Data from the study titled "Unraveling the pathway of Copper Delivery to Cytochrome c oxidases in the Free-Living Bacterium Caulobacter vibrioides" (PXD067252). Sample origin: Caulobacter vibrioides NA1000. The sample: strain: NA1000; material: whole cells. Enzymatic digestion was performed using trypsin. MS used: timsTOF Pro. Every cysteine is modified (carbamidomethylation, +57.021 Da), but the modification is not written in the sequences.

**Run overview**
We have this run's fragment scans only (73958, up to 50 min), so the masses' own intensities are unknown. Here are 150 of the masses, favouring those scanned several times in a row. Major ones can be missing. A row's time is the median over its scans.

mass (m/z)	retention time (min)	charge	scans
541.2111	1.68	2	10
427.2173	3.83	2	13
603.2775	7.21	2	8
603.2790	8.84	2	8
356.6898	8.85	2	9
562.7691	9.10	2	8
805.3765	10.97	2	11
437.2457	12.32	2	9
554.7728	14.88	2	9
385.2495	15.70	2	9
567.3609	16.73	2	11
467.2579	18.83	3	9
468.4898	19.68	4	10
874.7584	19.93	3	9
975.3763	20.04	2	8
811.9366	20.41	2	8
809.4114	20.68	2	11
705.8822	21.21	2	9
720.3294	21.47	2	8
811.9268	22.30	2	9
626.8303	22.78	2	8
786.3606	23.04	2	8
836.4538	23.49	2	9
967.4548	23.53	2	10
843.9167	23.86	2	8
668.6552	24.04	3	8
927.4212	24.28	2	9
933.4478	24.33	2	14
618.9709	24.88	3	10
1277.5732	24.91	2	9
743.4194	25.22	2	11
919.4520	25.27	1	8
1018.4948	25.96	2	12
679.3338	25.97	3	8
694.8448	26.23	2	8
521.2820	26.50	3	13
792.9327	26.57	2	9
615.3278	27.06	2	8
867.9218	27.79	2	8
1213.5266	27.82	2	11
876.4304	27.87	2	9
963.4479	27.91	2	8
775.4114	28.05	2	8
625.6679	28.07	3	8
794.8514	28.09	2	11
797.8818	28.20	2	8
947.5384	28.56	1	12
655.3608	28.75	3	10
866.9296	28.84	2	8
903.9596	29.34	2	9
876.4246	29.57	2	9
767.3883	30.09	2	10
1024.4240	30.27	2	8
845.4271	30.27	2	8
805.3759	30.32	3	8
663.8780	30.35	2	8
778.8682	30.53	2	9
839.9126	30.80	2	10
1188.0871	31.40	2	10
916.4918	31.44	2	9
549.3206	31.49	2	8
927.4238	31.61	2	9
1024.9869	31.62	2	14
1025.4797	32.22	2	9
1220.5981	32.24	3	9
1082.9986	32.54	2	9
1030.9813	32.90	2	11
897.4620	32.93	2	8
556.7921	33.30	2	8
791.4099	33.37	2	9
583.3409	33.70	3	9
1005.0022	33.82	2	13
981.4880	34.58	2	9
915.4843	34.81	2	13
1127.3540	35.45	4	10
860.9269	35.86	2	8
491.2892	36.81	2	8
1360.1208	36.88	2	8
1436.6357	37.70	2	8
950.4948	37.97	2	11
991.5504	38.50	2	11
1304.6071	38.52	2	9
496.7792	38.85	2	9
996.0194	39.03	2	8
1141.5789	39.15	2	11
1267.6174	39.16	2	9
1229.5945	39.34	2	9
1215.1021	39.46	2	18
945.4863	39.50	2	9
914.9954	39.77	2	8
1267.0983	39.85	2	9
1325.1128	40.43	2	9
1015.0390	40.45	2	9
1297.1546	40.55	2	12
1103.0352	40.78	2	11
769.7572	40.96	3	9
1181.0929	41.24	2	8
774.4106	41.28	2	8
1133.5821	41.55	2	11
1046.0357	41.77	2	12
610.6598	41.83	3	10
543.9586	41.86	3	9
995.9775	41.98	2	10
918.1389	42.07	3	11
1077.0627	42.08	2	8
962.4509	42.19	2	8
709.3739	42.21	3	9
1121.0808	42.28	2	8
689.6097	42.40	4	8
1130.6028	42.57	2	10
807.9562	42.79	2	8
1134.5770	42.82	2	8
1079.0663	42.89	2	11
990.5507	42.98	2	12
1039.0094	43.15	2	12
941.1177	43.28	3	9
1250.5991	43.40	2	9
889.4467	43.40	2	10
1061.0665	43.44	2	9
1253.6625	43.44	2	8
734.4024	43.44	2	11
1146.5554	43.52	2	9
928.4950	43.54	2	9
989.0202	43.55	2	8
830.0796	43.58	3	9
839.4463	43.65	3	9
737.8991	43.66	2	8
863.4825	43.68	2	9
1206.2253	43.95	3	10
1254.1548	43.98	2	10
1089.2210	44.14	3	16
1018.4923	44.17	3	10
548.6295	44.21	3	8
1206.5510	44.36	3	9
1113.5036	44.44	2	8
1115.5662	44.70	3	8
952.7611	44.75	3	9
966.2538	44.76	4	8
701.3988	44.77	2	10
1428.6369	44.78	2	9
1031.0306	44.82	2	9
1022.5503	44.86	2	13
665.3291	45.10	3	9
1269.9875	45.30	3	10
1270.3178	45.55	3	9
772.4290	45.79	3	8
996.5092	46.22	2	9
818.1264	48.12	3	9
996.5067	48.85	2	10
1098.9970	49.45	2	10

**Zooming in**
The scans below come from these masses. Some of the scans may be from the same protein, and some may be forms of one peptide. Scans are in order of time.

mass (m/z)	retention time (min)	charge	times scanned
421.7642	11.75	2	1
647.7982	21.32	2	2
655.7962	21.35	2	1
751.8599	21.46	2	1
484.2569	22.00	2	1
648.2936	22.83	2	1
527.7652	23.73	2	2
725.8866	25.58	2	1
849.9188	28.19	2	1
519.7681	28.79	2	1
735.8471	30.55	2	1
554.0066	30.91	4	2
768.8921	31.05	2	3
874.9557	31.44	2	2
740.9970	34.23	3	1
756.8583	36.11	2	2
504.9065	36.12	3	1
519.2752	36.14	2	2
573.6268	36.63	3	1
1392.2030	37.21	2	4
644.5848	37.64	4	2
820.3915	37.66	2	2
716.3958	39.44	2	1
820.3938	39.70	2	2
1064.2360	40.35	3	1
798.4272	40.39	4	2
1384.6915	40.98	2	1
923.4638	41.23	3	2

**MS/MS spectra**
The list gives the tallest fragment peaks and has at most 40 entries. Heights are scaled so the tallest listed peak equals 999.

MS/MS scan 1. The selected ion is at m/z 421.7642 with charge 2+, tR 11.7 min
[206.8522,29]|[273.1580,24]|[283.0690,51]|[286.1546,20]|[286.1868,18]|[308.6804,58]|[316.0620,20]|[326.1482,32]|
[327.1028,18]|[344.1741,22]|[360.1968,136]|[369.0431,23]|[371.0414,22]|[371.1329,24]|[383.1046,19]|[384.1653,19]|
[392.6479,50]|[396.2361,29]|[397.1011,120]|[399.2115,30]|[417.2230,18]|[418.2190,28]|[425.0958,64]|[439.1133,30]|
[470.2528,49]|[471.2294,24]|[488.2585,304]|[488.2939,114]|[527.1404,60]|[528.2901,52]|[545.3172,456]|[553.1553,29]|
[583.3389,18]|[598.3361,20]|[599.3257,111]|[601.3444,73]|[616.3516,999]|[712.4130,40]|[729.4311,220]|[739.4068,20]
Annotated peaks: y5^2 at 273.1580; y2-17 at 286.1868; y6^2 at 308.6804; int(GGQR) at 399.2115; y4 at 488.2939; y5-17 at 528.2901; y5 at 545.3172; y6-17 at 599.3257; y6 at 616.3516; y7-17 at 712.4130; y7 at 729.4311
Rank 1: LLAGGQRK
ID confidence: confident, 99%

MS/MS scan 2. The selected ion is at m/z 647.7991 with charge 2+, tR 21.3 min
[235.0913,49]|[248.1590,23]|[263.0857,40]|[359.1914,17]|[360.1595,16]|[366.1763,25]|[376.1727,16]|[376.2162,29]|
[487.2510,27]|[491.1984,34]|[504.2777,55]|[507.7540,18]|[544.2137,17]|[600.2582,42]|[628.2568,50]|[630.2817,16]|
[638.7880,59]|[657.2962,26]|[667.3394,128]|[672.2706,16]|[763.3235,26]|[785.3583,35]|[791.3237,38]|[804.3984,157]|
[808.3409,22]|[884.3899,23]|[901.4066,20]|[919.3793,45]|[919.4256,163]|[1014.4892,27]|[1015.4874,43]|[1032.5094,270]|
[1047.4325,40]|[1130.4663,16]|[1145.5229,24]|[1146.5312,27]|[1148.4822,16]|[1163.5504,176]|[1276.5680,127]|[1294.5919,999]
Annotated peaks: a2 at 235.0913; y2 at 248.1590; b2 at 263.0857; y3-17 at 359.1914; int(MLD) at 360.1595; int(LDH) at 366.1763; b3 at 376.1727; y3 at 376.2162; y4-17 at 487.2510; b4 at 491.1984; y4 at 504.2777; y8-18^2 at 507.7540; int(DHYQ) at 544.2137; a5 at 600.2582; b5 at 628.2568; prec-18^2 at 638.7880; y5 at 667.3394; a6 at 763.3235; b6 at 791.3237; y6 at 804.3984; y7-18 at 901.4066; b7 at 919.3793; y7 at 919.4256; y8-18 at 1014.4892; y8-17 at 1015.4874; y8 at 1032.5094; b8 at 1047.4325; b9-18 at 1130.4663; y9-17 at 1146.5312; b9 at 1148.4822; y9 at 1163.5504; prec at 1294.5919
Rank 1: MMLDHYQQTK
ID confidence: confident, 99%

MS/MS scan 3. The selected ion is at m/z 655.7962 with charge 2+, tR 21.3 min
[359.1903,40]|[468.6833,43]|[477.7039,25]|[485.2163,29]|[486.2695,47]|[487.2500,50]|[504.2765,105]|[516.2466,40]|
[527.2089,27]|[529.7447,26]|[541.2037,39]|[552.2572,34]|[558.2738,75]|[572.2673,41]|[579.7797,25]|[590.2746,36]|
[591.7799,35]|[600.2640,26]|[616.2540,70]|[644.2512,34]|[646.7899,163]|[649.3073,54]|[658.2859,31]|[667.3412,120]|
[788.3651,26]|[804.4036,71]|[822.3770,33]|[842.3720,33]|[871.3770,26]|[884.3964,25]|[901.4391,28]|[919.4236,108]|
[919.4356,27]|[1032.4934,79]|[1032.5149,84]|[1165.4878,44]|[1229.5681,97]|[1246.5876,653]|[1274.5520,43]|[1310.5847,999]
Against scan 2, the neutral mass is about 15.99 Da heavier. Shared peaks include that scan's y4, y5, y6, y7 and y8. Shifted by that mass: scan 2's b5 to 644.2512.
Annotated peaks: y3-17 at 359.1903; y4-18 at 486.2695; y4-17 at 487.2500; y4 at 504.2765; y9-64^2 at 558.2738; y9^2 at 590.2746; a5 at 616.2540; b5 at 644.2512; prec-18^2 at 646.7899; y5 at 667.3412; y6 at 804.4036; b7-64 at 871.3770; y7 at 919.4236; y8 at 1032.5149; prec at 1310.5847
Rank 1: MM[+15.9949]LDHYQQTK
ID confidence: fairly confident, 90%
Other candidates: M[+15.9949]MLDHYQQTK (doubtful, 10%)
Positional isomers that this scan does not fully resolve.

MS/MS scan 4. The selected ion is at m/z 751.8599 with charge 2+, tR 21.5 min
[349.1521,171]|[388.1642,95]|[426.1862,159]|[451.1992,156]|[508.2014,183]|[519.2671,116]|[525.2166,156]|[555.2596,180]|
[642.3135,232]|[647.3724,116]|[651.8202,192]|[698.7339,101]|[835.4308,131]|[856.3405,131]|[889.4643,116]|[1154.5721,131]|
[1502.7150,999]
Annotated peaks: b3 at 349.1521; y5 at 519.2671; b11-17^2 at 555.2596; y12-18^2 at 642.3135; y6 at 647.3724; b8 at 856.3405; y11 at 1154.5721; prec at 1502.7150
Rank 1: SNFTGYADKAATEK
ID confidence: tentative, 60%

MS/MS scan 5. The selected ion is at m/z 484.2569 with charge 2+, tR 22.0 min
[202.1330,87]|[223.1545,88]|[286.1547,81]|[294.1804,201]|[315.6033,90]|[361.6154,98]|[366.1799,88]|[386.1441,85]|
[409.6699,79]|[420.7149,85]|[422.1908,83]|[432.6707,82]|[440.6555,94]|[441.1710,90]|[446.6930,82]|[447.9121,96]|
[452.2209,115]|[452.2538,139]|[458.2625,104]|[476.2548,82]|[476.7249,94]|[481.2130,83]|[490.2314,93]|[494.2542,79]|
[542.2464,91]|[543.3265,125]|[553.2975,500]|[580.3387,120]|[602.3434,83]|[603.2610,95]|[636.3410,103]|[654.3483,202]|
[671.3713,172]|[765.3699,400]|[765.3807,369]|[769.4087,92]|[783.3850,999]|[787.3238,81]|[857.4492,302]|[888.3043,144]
Annotated peaks: y2 at 294.1804; y4 at 452.2538; y5 at 553.2975; y6-18 at 636.3410; y6 at 654.3483; y7-18 at 765.3807; y7 at 783.3850
Rank 1: AIETTGTFK
ID confidence: confident, 99%

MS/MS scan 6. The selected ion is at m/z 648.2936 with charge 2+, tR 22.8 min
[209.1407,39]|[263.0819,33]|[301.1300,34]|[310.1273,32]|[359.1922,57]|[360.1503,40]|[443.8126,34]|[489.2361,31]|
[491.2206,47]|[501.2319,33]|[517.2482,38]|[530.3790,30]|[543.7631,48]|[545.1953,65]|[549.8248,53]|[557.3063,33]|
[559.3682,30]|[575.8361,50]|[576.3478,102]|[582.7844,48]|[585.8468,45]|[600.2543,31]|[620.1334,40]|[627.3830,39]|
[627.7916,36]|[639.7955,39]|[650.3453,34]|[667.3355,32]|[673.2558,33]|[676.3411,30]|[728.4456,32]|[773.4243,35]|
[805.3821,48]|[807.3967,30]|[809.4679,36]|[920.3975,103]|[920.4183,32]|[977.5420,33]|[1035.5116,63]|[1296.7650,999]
Annotated peaks: y3-17 at 359.1922; y8^2 at 517.2482; y6 at 805.3821; y7 at 920.4183
Rank 1: MMLDHYQ[+0.9840]QTK
ID confidence: doubtful, 20%
Other candidates: MMLDHYQQ[+0.9840]TK (doubtful, 10%)
Positional isomers that this scan does not fully resolve.

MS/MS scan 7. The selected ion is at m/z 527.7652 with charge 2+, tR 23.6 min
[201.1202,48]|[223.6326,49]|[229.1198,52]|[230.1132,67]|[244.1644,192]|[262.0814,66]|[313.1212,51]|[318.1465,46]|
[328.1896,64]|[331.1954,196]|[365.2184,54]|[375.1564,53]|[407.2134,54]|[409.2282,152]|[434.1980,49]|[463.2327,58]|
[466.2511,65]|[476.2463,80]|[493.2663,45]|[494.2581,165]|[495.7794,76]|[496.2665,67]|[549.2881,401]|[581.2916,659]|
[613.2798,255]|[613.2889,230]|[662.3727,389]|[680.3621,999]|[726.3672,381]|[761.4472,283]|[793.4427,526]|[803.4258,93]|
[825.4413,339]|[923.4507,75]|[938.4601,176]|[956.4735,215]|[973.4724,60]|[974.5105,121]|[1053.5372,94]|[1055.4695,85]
Annotated peaks: y2 at 244.1644; b2 at 262.0814; y3 at 331.1954; y4-18 at 476.2463; y4 at 494.2581; y5 at 581.2916; y6 at 680.3621; y7 at 793.4427; y8-17 at 923.4507
Rank 1: NM[+15.9949]LVSYSPK
ID confidence: confident, 99%
Looks chimeric with: DIVLGM[+15.9949]PHR (2+), giving y3 at 409.2282; y5 at 613.2889; y6 at 726.3672; y7 at 825.4413

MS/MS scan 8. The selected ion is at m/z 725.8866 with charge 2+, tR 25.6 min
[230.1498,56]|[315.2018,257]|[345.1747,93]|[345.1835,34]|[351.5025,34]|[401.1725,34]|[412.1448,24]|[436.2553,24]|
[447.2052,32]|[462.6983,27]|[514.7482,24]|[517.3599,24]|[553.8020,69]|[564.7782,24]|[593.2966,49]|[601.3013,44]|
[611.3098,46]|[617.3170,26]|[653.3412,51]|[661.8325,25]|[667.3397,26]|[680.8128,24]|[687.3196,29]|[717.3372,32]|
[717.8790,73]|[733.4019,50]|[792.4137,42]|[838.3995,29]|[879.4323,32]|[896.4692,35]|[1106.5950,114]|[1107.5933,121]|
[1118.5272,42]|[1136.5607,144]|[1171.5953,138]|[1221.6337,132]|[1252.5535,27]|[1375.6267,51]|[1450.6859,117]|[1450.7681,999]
Annotated peaks: b2 at 230.1498; y3 at 315.2018; b3 at 345.1747; y9^2 at 553.8020; y10^2 at 611.3098; b10^2 at 617.3170; y6 at 733.4019; y7-17 at 879.4323; y7 at 896.4692; y9 at 1106.5950; y9 isotope at 1107.5933; b9 at 1136.5607; y10 at 1221.6337; prec at 1450.7681
Rank 1: TKDPLYFRDPAK
ID confidence: confident, 99%

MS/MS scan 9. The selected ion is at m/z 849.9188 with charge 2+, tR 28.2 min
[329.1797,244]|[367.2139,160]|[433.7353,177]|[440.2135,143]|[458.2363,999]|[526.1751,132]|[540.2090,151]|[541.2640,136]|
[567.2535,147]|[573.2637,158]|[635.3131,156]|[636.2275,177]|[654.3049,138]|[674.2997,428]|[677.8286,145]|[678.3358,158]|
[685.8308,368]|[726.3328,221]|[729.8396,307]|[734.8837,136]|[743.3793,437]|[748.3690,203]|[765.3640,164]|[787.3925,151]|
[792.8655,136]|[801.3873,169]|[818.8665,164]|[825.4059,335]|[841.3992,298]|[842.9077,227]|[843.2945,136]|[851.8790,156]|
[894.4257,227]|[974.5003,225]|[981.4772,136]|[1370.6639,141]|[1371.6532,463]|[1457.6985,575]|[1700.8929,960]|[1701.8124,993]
Annotated peaks: b4 at 329.1797; y4 at 458.2363; b6 at 541.2640; y5 at 573.2637; y6 at 674.2997; y13^2 at 685.8308; b8 at 726.3328; y7 at 787.3925; b9 at 825.4059; prec-17^2 at 841.3992; b10-18 at 894.4257; y13 at 1370.6639; y14 at 1457.6985
Rank 1: VAASPDGQVSLTDPDAR
ID confidence: confident, 99%

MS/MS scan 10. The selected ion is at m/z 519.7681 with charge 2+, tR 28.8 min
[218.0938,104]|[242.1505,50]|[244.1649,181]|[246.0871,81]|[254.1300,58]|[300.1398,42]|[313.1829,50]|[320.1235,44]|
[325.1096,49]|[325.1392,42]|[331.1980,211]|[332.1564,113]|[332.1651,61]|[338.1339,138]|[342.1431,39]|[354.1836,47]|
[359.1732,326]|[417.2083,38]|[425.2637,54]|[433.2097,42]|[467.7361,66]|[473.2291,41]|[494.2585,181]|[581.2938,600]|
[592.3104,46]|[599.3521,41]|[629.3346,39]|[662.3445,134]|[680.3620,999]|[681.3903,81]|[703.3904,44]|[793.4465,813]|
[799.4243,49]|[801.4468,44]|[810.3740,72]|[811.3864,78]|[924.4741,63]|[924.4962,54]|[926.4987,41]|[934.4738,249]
Compared with scan 7, this peptide measures about 15.99 Da lighter. The peaks in common include scan 7's y2, y3, y4, y5, y6 and y7. Moved by the same mass: scan 7's b2 to 246.0871.
Annotated peaks: a2 at 218.0938; y2 at 244.1649; b2 at 246.0871; y3-18 at 313.1829; int(SYS-18) at 320.1235; y3 at 331.1980; y6-17^2 at 332.1651; int(SYS) at 338.1339; b3-17 at 342.1431; b3 at 359.1732; y4 at 494.2585; y5 at 581.2938; y6-18 at 662.3445; y6 at 680.3620; y7 at 793.4465; y8 at 924.4962
Rank 1: NMLVSYSPK
ID confidence: confident, 99%

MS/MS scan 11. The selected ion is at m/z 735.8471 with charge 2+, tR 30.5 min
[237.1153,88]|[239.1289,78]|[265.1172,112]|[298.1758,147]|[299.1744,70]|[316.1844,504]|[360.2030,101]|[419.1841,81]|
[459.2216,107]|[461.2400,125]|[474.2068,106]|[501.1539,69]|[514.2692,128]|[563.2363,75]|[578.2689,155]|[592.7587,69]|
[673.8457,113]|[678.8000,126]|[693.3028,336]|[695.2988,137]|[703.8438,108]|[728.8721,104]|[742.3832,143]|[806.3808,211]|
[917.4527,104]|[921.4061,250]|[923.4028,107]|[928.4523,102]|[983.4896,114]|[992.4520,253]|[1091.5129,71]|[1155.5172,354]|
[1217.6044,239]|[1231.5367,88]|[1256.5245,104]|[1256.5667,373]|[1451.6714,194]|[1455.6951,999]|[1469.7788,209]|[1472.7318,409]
Annotated peaks: b3-18 at 298.1758; b3 at 316.1844; y3 at 360.2030; b4-18 at 461.2400; y5 at 578.2689; y6 at 693.3028; y7-64 at 742.3832; y7 at 806.3808; y8 at 921.4061; y9-64 at 928.4523; y9 at 992.4520; y10-64 at 1091.5129; y10 at 1155.5172; y11 at 1256.5667
Rank 1: TITYADLDAM[+15.9949]ANR
ID confidence: confident, 99%

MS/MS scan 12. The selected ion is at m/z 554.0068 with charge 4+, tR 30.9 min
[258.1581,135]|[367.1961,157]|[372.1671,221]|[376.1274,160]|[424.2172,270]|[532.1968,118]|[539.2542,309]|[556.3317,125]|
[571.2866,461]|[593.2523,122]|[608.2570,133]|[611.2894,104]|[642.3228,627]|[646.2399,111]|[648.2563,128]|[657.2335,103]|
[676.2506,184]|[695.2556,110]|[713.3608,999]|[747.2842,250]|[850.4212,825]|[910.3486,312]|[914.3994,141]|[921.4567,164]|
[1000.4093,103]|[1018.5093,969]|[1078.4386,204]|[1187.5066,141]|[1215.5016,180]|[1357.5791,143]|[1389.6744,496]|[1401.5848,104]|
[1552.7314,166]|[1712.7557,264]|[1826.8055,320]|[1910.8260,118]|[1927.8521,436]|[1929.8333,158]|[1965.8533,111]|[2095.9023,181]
Annotated peaks: a2 at 258.1581; y3 at 367.1961; int(YHA) at 372.1671; int(TNC) at 376.1274; y4 at 424.2172; int(CYHA) at 532.1968; y5 at 571.2866; y6 at 642.3228; y7 at 713.3608; y8 at 850.4212; y9 at 921.4567; y10 at 1018.5093; y13 at 1389.6744; y14 at 1552.7314; y15 at 1712.7557; y16 at 1826.8055; y17-17 at 1910.8260; y17 at 1927.8521
Rank 1: VWTNCYHAYPAHAAFGGYK
ID confidence: confident, 99%

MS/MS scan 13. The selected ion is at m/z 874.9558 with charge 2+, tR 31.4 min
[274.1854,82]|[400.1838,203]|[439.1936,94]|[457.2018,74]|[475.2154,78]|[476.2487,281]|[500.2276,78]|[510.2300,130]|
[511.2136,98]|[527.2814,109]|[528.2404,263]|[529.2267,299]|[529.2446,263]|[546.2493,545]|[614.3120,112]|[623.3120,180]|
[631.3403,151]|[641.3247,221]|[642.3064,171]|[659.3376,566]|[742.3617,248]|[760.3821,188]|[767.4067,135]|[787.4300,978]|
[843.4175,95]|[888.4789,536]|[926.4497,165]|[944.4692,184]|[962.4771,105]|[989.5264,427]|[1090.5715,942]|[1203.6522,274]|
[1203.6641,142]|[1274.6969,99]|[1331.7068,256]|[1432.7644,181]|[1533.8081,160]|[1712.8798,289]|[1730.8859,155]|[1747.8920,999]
Annotated peaks: nothing assigned
Rank 1: unknown

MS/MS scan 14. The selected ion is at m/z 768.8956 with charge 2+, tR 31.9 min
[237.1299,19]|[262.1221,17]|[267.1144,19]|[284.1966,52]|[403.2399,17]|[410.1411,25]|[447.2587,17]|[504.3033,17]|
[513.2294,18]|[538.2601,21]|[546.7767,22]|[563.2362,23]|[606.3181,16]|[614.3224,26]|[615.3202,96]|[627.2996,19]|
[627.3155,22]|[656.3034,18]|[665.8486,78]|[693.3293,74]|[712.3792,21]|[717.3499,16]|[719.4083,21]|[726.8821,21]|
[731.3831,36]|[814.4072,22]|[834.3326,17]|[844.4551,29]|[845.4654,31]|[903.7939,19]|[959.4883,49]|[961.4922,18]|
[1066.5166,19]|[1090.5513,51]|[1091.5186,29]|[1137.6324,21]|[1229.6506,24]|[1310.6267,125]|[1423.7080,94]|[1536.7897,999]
Annotated peaks: b3 at 284.1966; int(YMD) at 410.1411; b4 at 447.2587; y11^2 at 627.2996; b6 at 693.3293; y7 at 731.3831; y8 at 844.4551; y8 isotope at 845.4654; y9 at 959.4883; y10 at 1090.5513; y12 at 1310.6267; y13 at 1423.7080; prec at 1536.7897
Rank 1: ILGYMDIGRNEGAK
ID confidence: confident, 99%

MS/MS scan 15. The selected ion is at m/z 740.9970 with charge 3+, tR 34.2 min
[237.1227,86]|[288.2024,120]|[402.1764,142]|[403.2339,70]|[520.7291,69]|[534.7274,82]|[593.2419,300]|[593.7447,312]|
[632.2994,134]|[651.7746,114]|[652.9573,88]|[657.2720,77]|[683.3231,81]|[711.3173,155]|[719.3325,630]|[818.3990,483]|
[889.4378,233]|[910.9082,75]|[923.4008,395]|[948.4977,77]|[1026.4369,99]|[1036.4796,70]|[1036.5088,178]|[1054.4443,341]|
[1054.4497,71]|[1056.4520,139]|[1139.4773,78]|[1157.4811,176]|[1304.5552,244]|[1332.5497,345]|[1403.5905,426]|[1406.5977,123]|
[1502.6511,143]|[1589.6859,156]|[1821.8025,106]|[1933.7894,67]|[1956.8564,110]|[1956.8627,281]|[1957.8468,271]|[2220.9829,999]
Annotated peaks: a2 at 237.1227; y2 at 288.2024; b3 at 402.1764; y3 at 403.2339; b10^2 at 593.2419; b10^2 isotope at 593.7447; y5 at 632.2994; y17^3 at 652.9573; a6 at 683.3231; b6 at 711.3173; y6 at 719.3325; y7 at 818.3990; y8 at 889.4378; b8 at 923.4008; y9 at 1036.5088; b9 at 1054.4443; a11 at 1304.5552; b11 at 1332.5497; b12 at 1403.5905; b13 at 1502.6511; b14 at 1589.6859; b17 at 1933.7894; y17 at 1956.8627; prec at 2220.9829
Rank 1: TYHATHPDMMFAVSNDDLR
ID confidence: confident, 99%

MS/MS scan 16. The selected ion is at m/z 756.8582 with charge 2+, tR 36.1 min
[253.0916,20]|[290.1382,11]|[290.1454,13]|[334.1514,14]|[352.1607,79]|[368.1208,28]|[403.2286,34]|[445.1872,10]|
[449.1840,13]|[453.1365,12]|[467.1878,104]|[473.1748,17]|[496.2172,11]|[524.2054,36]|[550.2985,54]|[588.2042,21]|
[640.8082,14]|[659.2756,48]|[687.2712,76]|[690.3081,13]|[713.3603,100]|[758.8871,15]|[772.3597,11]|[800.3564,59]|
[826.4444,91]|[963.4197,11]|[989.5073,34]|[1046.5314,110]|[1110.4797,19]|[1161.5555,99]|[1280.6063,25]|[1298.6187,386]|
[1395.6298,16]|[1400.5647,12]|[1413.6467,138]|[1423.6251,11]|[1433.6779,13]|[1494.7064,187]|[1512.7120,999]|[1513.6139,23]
Annotated peaks: int(DH) at 253.0916; y2 at 290.1454; b3-18 at 334.1514; b3 at 352.1607; int(DHD) at 368.1208; y3 at 403.2286; b4 at 467.1878; int(HDGY) at 473.1748; a5 at 496.2172; b5 at 524.2054; y4 at 550.2985; y10-18^2 at 640.8082; a6 at 659.2756; b6 at 687.2712; y5 at 713.3603; a7 at 772.3597; b7 at 800.3564; y6 at 826.4444; b8 at 963.4197; y7 at 989.5073; y8 at 1046.5314; b9 at 1110.4797; y9 at 1161.5555; y10-18 at 1280.6063; y10 at 1298.6187; y11-18 at 1395.6298; y11 at 1413.6467; prec at 1512.7120
Rank 1: VDHDGYIYFIDR
ID confidence: confident, 99%

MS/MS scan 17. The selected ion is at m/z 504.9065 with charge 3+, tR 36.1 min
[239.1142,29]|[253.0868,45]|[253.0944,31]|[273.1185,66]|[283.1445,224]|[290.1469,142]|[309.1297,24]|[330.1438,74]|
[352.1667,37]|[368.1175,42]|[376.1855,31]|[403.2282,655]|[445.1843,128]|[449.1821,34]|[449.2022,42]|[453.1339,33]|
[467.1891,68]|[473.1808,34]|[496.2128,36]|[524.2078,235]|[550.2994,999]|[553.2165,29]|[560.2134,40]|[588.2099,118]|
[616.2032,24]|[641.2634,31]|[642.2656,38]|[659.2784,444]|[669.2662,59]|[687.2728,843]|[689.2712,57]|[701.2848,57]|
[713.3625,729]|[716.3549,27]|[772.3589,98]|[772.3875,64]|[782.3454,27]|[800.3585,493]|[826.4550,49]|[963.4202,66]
Same neutral mass as scan 16, in a different charge state and at about the same time. Recurring here: that scan's b6, b7, b8, y2, y3, y4, y5 and y6.
Annotated peaks: int(DH) at 253.0944; y2-17 at 273.1185; y2 at 290.1469; b3 at 352.1667; int(DHD) at 368.1175; int(FID) at 376.1855; y3 at 403.2282; b4-18 at 449.1821; int(DGYI) at 449.2022; b4 at 467.1891; int(HDGY) at 473.1808; a5 at 496.2128; b5 at 524.2078; y4 at 550.2994; a6 at 659.2784; b6-18 at 669.2662; b6 at 687.2728; y5 at 713.3625; a7 at 772.3589; b7-18 at 782.3454; b7 at 800.3585; y6 at 826.4550; b8 at 963.4202
Rank 1: VDHDGYIYFIDR
ID confidence: confident, 99%

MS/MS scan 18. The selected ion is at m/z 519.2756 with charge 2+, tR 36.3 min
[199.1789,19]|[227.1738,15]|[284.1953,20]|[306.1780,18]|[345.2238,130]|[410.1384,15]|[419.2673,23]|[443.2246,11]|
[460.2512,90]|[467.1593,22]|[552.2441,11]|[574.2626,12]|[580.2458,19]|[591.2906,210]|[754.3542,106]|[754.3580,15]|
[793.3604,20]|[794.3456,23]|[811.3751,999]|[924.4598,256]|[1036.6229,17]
Relative to scan 14, this peptide measures about 499.24 Da lighter. The peaks in common include that scan's b3. Shifted by that mass: that scan's y8 to 345.2238 (y3 here), y9 to 460.2512 (y4 here), y12 to 811.3751 (y7 here), y13 to 924.4598 (y8 here).
Annotated peaks: a2 at 199.1789; b2 at 227.1738; b3 at 284.1953; y3 at 345.2238; int(YMD) at 410.1384; y4-17 at 443.2246; y4 at 460.2512; int(GYMD) at 467.1593; y5-17 at 574.2626; y5 at 591.2906; y6 at 754.3542; y7-18 at 793.3604; y7-17 at 794.3456; y7 at 811.3751; y8 at 924.4598
Rank 1: ILGYMDIGR
ID confidence: confident, 99%

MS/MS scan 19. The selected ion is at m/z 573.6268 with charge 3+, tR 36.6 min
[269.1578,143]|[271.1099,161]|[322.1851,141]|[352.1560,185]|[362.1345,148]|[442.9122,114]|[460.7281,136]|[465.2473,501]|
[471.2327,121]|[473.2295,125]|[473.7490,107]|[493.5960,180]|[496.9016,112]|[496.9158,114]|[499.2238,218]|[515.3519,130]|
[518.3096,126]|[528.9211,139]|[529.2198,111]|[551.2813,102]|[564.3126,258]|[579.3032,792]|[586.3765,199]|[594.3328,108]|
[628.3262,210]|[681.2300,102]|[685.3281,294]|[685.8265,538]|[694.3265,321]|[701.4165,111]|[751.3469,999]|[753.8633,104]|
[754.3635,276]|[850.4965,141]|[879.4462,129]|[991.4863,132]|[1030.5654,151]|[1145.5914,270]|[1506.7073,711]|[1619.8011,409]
Annotated peaks: y2 at 322.1851; b4 at 465.2473; b5 at 564.3126; y4 at 579.3032; y11^2 at 685.3281; y5 at 694.3265; y6 at 751.3469; y12^2 at 753.8633; y7 at 879.4462; y12 at 1506.7073; y13 at 1619.8011
Rank 1: VLHDVFEKGDAWFR
ID confidence: confident, 99%

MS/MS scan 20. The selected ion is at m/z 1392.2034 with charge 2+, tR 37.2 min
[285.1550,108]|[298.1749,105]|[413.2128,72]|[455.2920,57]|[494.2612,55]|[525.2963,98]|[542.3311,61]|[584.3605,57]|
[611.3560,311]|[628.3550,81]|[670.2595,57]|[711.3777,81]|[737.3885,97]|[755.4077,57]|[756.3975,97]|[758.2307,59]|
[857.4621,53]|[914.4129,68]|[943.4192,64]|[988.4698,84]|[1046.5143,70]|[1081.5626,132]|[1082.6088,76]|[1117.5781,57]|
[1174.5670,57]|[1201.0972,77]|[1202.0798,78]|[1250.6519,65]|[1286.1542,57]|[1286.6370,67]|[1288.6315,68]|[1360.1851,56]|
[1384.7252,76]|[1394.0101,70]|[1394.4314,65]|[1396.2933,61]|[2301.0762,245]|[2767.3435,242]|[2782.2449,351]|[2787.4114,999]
Annotated peaks: b3 at 285.1550; int(SPL) at 298.1749; int(PLDPA) at 494.2612; b6 at 611.3560; b8-18 at 737.3885; b8 at 755.4077; y9 at 1046.5143; y11 at 1174.5670; y22 at 2301.0762
Rank 1: VNAVVQGSPLDPATM[+15.9949]IGAQASEEQLNK
ID confidence: tentative, 60%

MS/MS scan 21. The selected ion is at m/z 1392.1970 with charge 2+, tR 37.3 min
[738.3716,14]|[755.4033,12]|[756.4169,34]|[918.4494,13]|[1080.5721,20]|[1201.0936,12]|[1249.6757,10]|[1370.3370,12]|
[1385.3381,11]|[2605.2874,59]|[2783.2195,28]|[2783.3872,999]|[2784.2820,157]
Annotated peaks: b8-17 at 738.3716; b8 at 755.4033; y8 at 918.4494; b11 at 1080.5721; prec at 2783.3872
Rank 1: VNAVVQGSPLDPATM[+15.9949]IGAQASEEQLNK
ID confidence: tentative, 60%

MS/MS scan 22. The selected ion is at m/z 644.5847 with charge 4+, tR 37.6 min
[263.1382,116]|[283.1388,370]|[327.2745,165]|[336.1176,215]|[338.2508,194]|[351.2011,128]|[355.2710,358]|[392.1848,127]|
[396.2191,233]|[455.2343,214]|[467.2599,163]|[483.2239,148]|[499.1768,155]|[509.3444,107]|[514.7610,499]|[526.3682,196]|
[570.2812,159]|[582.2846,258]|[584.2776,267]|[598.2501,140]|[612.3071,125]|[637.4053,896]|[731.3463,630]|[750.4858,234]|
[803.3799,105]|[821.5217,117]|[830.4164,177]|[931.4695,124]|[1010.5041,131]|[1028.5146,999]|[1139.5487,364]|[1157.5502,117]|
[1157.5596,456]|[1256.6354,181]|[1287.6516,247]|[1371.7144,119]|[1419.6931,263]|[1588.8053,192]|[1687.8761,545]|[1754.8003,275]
Annotated peaks: int(YV) at 263.1382; int(PGQ) at 283.1388; a3 at 327.2745; int(DGY) at 336.1176; b3 at 355.2710; y4 at 455.2343; int(PGQLA) at 467.2599; int(GYYV) at 483.2239; b5 at 509.3444; y9^2 at 514.7610; y10-18^2 at 570.2812; int(PGQLAD) at 582.2846; y5 at 584.2776; b6 at 637.4053; y6 at 731.3463; b7 at 750.4858; b8 at 821.5217; y7 at 830.4164; y8 at 931.4695; y9-18 at 1010.5041; y9 at 1028.5146; y10-18 at 1139.5487; y10 at 1157.5596; y11 at 1256.6354; y12 at 1419.6931; y15 at 1754.8003
Rank 1: KILPGQLADGYYVEPTVFEGHNK
ID confidence: confident, 99%

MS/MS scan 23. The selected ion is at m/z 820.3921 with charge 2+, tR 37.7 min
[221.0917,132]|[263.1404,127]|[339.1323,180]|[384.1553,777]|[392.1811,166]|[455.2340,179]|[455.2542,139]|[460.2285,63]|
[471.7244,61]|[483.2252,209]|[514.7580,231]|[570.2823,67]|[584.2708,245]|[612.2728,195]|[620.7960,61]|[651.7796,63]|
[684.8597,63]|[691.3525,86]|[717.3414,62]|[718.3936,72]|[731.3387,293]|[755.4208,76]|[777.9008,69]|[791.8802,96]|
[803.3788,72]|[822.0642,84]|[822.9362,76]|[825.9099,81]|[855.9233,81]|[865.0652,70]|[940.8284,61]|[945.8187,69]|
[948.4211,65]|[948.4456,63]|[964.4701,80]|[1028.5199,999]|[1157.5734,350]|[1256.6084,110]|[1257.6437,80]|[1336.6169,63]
Against scan 22, the neutral mass is about 935.54 Da lighter. The peaks in common include that scan's y4, y5, y6, y9, y9^2, y10 and y11.
Annotated peaks: b2 at 221.0917; int(YV) at 263.1404; b3 at 384.1553; int(YVE) at 392.1811; y4 at 455.2340; b4 at 483.2252; y9^2 at 514.7580; y10-18^2 at 570.2823; y5 at 584.2708; b5 at 612.2728; y6 at 731.3387; y13^2 at 791.8802; y9 at 1028.5199; y10 at 1157.5734; y11 at 1256.6084
Rank 1: GYYVEPTVFEGHNK
ID confidence: confident, 99%

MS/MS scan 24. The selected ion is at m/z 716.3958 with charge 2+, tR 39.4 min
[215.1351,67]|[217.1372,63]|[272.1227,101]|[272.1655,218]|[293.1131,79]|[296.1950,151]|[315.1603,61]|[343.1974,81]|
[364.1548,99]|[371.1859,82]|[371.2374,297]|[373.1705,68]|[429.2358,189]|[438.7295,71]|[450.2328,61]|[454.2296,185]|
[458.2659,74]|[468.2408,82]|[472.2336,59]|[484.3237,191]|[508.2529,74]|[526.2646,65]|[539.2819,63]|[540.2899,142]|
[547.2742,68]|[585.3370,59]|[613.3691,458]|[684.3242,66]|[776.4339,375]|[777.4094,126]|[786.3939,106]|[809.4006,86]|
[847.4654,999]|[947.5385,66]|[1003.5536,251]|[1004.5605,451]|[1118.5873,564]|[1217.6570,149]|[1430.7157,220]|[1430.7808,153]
Annotated peaks: b2 at 215.1351; int(VDG) at 272.1227; int(YE) at 293.1131; b3-18 at 296.1950; y3 at 371.2374; int(TVDG) at 373.1705; b4 at 429.2358; b5-18 at 468.2408; y4 at 484.3237; y5 at 613.3691; y6 at 776.4339; y7 at 847.4654; y9 at 1003.5536; y10 at 1118.5873; y11 at 1217.6570
Rank 1: ITVDGVAYEIVPR
ID confidence: confident, 99%

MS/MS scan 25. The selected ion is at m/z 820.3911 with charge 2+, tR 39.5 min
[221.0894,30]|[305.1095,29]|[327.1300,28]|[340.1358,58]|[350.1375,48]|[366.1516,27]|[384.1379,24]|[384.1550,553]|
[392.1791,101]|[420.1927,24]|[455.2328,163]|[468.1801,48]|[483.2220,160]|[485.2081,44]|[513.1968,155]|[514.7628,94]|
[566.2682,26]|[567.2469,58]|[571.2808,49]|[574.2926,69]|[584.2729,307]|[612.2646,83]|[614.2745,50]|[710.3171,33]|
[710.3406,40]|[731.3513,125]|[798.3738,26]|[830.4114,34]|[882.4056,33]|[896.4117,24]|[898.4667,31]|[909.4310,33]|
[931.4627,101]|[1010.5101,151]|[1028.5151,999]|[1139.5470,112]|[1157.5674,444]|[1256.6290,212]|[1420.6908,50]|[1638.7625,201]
Same precursor as scan 23, but 2 min later. Shared peaks include scan 23's b5, y4, y5, y6, y9, y9^2, y10 and y11.
Annotated peaks: b2 at 221.0894; b3-18 at 366.1516; b3 at 384.1550; int(YVE) at 392.1791; y4 at 455.2328; b4 at 483.2220; y9^2 at 514.7628; y5-18 at 566.2682; y5-17 at 567.2469; y5 at 584.2729; b5 at 612.2646; y12^2 at 710.3406; y6 at 731.3513; y7 at 830.4114; b8 at 909.4310; y8 at 931.4627; y9-18 at 1010.5101; y9 at 1028.5151; y10-18 at 1139.5470; y10 at 1157.5674; y11 at 1256.6290
Rank 1: GYYVEPTVFEGHNK
ID confidence: confident, 99%

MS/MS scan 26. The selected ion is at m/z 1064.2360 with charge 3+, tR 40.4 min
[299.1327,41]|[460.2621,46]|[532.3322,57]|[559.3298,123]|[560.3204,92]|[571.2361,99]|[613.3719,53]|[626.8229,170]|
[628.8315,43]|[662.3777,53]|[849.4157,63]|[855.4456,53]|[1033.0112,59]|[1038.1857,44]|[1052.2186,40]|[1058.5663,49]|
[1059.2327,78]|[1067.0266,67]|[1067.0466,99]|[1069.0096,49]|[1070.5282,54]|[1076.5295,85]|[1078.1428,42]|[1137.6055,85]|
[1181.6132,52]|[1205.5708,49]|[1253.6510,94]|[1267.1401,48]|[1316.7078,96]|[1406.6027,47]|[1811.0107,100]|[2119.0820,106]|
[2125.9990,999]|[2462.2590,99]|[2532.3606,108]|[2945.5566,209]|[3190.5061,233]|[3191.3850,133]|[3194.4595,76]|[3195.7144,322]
Annotated peaks: b5 at 460.2621; b6 at 559.3298; y12^2 at 626.8229; y7 at 855.4456; prec-17^3 at 1058.5663; y21^2 at 1137.6055; y24^2 at 1267.1401; y25^2 at 1316.7078; y23 at 2462.2590
Rank 1: FVVGGVVATSPIKLPDQTEPASAAGHPFLER
ID confidence: tentative, 60%

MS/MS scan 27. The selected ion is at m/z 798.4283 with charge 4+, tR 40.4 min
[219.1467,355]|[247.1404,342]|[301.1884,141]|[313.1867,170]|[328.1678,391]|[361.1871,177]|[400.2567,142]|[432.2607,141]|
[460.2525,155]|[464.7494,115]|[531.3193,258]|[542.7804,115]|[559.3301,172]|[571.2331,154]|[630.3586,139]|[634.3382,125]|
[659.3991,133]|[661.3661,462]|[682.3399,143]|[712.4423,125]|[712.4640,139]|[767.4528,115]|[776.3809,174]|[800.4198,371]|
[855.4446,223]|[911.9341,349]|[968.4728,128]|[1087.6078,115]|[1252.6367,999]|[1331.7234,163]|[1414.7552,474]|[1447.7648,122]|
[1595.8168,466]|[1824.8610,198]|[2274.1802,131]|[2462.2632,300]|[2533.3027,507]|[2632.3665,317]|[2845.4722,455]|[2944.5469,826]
Annotated peaks: a2 at 219.1467; b2 at 247.1404; int(VVGG) at 313.1867; a5 at 432.2607; b5 at 460.2525; y10^2 at 542.7804; b6 at 559.3301; int(PDQTE) at 571.2331; y5 at 661.3661; y13-18^2 at 682.3399; y7 at 855.4446; y17^2 at 911.9341; y18^2 at 968.4728; y12 at 1252.6367; y21 at 2274.1802; y23 at 2462.2632; y24 at 2533.3027; y25 at 2632.3665; y28 at 2845.4722; y29 at 2944.5469
Rank 1: FVVGGVVATSPIKLPDQTEPASAAGHPFLER
ID confidence: fairly confident, 90%

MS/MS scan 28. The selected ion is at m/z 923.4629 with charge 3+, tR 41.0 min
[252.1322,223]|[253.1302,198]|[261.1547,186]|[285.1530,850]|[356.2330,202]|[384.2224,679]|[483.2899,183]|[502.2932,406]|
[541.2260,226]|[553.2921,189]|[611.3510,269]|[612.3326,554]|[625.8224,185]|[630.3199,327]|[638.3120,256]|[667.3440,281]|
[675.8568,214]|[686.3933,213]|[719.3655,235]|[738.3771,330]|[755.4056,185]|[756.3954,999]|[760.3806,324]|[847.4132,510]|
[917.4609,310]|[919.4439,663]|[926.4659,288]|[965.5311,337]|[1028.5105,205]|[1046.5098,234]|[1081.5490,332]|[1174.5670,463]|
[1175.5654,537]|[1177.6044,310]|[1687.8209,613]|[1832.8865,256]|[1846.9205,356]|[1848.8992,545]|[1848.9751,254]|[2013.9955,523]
Annotated peaks: y2 at 261.1547; b3 at 285.1530; b4 at 384.2224; b5 at 483.2899; y4 at 502.2932; b6 at 612.3326; b8-18 at 738.3771; y6 at 760.3806; y7 at 847.4132; prec-18^3 at 917.4609; y9 at 1046.5098; b11 at 1081.5490; y11 at 1174.5670; y11 isotope at 1175.5654; y16 at 1687.8209
Rank 1: VNAVVQ[+0.9840]GSPLDPATMIGAQASEEQLNK
ID confidence: leaning, 80%

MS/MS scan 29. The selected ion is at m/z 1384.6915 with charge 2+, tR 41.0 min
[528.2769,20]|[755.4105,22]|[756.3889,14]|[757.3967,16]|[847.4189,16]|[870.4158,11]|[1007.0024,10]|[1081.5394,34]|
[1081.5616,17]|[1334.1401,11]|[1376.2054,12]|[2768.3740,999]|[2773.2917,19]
Annotated peaks: b8 at 756.3889; y7 at 847.4189; y19^2 at 1007.0024; b11 at 1081.5616; prec-17^2 at 1376.2054; prec at 2768.3740
Rank 1: VN[+0.9840]AVVQGSPLDPATMIGAQASEEQLNK
ID confidence: doubtful, 35%
Other candidates: VNAVVQ[+0.9840]GSPLDPATMIGAQASEEQLNK (doubtful, 20%)
Positional isomers that this scan does not fully resolve.

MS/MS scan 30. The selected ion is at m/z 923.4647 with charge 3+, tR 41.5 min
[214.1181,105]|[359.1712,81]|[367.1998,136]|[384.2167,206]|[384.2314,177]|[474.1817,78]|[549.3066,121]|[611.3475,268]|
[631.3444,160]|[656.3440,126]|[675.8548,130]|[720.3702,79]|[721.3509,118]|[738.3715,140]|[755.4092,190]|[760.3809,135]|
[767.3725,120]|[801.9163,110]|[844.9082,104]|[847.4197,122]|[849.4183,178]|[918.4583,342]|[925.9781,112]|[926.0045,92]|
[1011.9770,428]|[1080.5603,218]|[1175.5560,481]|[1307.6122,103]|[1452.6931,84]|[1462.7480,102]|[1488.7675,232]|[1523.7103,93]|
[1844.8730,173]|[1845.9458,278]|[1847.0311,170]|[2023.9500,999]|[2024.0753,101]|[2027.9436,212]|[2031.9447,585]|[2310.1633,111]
Annotated peaks: b2 at 214.1181; b4-17 at 367.1998; b4 at 384.2314; int(SEEQ) at 474.1817; b6 at 611.3475; y5 at 631.3444; b8-17 at 738.3715; b8 at 755.4092; y6 at 760.3809; y16^2 at 844.9082; y7 at 847.4197; y8 at 918.4583; b11 at 1080.5603; y11 at 1175.5560; b15-18 at 1462.7480
Rank 1: VNAVVQGSPLDPATMIGAQ[+0.9840]ASEEQLNK
ID confidence: fairly confident, 85%

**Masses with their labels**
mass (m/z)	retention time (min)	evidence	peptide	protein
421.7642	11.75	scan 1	LLAGGQRK	Aldehyde dehydrogenase (A0A0H3CCV8)
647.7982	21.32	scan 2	MMLDHYQQTK	Aldehyde dehydrogenase (A0A0H3CCV8)
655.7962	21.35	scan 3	MM[+15.9949]LDHYQQTK (site uncertain)	Aldehyde dehydrogenase (A0A0H3CCV8)
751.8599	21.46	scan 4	SNFTGYADKAATEK (uncertain)	Very-long-chain acyl-CoA synthetase (A0A0H3CAI6), if the peptide is right
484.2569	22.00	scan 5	AIETTGTFK	Very-long-chain acyl-CoA synthetase (A0A0H3CAI6)
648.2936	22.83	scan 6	MMLDHYQ[+0.9840]QTK (only a guess)	Aldehyde dehydrogenase (A0A0H3CCV8), if the peptide is right
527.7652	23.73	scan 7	NM[+15.9949]LVSYSPK	Aldehyde dehydrogenase (A0A0H3CCV8)
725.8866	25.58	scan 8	TKDPLYFRDPAK	Very-long-chain acyl-CoA synthetase (A0A0H3CAI6)
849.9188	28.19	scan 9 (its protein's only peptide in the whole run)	VAASPDGQVSLTDPDAR	Transposase (A0A0H3C5J7) (rests on one peptide)
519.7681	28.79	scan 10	NMLVSYSPK	Aldehyde dehydrogenase (A0A0H3CCV8)
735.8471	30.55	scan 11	TITYADLDAM[+15.9949]ANR	Very-long-chain acyl-CoA synthetase (A0A0H3CAI6)
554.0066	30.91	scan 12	VWTNCYHAYPAHAAFGGYK	Aldehyde dehydrogenase (A0A0H3CCV8)
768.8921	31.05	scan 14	ILGYMDIGRNEGAK	Aldehyde dehydrogenase (A0A0H3CCV8)
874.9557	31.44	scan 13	unlabelled	-
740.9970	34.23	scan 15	TYHATHPDMMFAVSNDDLR	kduI
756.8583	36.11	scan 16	VDHDGYIYFIDR	Very-long-chain acyl-CoA synthetase (A0A0H3CAI6)
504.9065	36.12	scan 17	VDHDGYIYFIDR	Very-long-chain acyl-CoA synthetase (A0A0H3CAI6)
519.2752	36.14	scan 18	ILGYMDIGR	Aldehyde dehydrogenase (A0A0H3CCV8)
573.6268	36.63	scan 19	VLHDVFEKGDAWFR	Very-long-chain acyl-CoA synthetase (A0A0H3CAI6)
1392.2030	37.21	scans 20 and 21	VNAVVQGSPLDPATM[+15.9949]IGAQASEEQLNK (uncertain)	Aldehyde dehydrogenase (A0A0H3CCV8), if the peptide is right
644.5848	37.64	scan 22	KILPGQLADGYYVEPTVFEGHNK	Aldehyde dehydrogenase (A0A0H3CCV8)
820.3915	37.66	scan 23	GYYVEPTVFEGHNK	Aldehyde dehydrogenase (A0A0H3CCV8)
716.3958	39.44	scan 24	ITVDGVAYEIVPR	kduI
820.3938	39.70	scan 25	GYYVEPTVFEGHNK	Aldehyde dehydrogenase (A0A0H3CCV8)
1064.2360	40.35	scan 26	FVVGGVVATSPIKLPDQTEPASAAGHPFLER (uncertain)	kduI, if the peptide is right
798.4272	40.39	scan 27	FVVGGVVATSPIKLPDQTEPASAAGHPFLER	kduI
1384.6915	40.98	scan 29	VN[+0.9840]AVVQGSPLDPATMIGAQASEEQLNK (only a guess)	Aldehyde dehydrogenase (A0A0H3CCV8), if the peptide is right
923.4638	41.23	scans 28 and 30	VNAVVQGSPLDPATMIGAQ[+0.9840]ASEEQLNK	Aldehyde dehydrogenase (A0A0H3CCV8)

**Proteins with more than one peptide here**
- Scans 1, 2, 3, 7, 10, 12, 14, 18, 22, 23, 25 and 30: 9 peptides of Aldehyde dehydrogenase (CCNA_03695, A0A0H3CCV8). These scans cover residues 325-395, 454-472 and 483-501 of its 506 residues. Scans 6, 20, 21, 28 and 29 may belong here too.
- Scans 5, 8, 11, 16, 17 and 19: 5 peptides of Very-long-chain acyl-CoA synthetase (CCNA_02384, A0A0H3CAI6). These scans cover residues 58-70, 428-441, 448-459, 541-549 and 565-576 of its 596 residues. Scan 4 may belong here too.
- Scans 15, 24 and 27: 3 peptides of 4-deoxy-L-threo-5-hexosulose-uronate ketol-isomerase (kduI, B8H5V5). These scans cover residues 5-23, 47-77 and 92-104 of its 279 residues. Scan 26 may belong here too.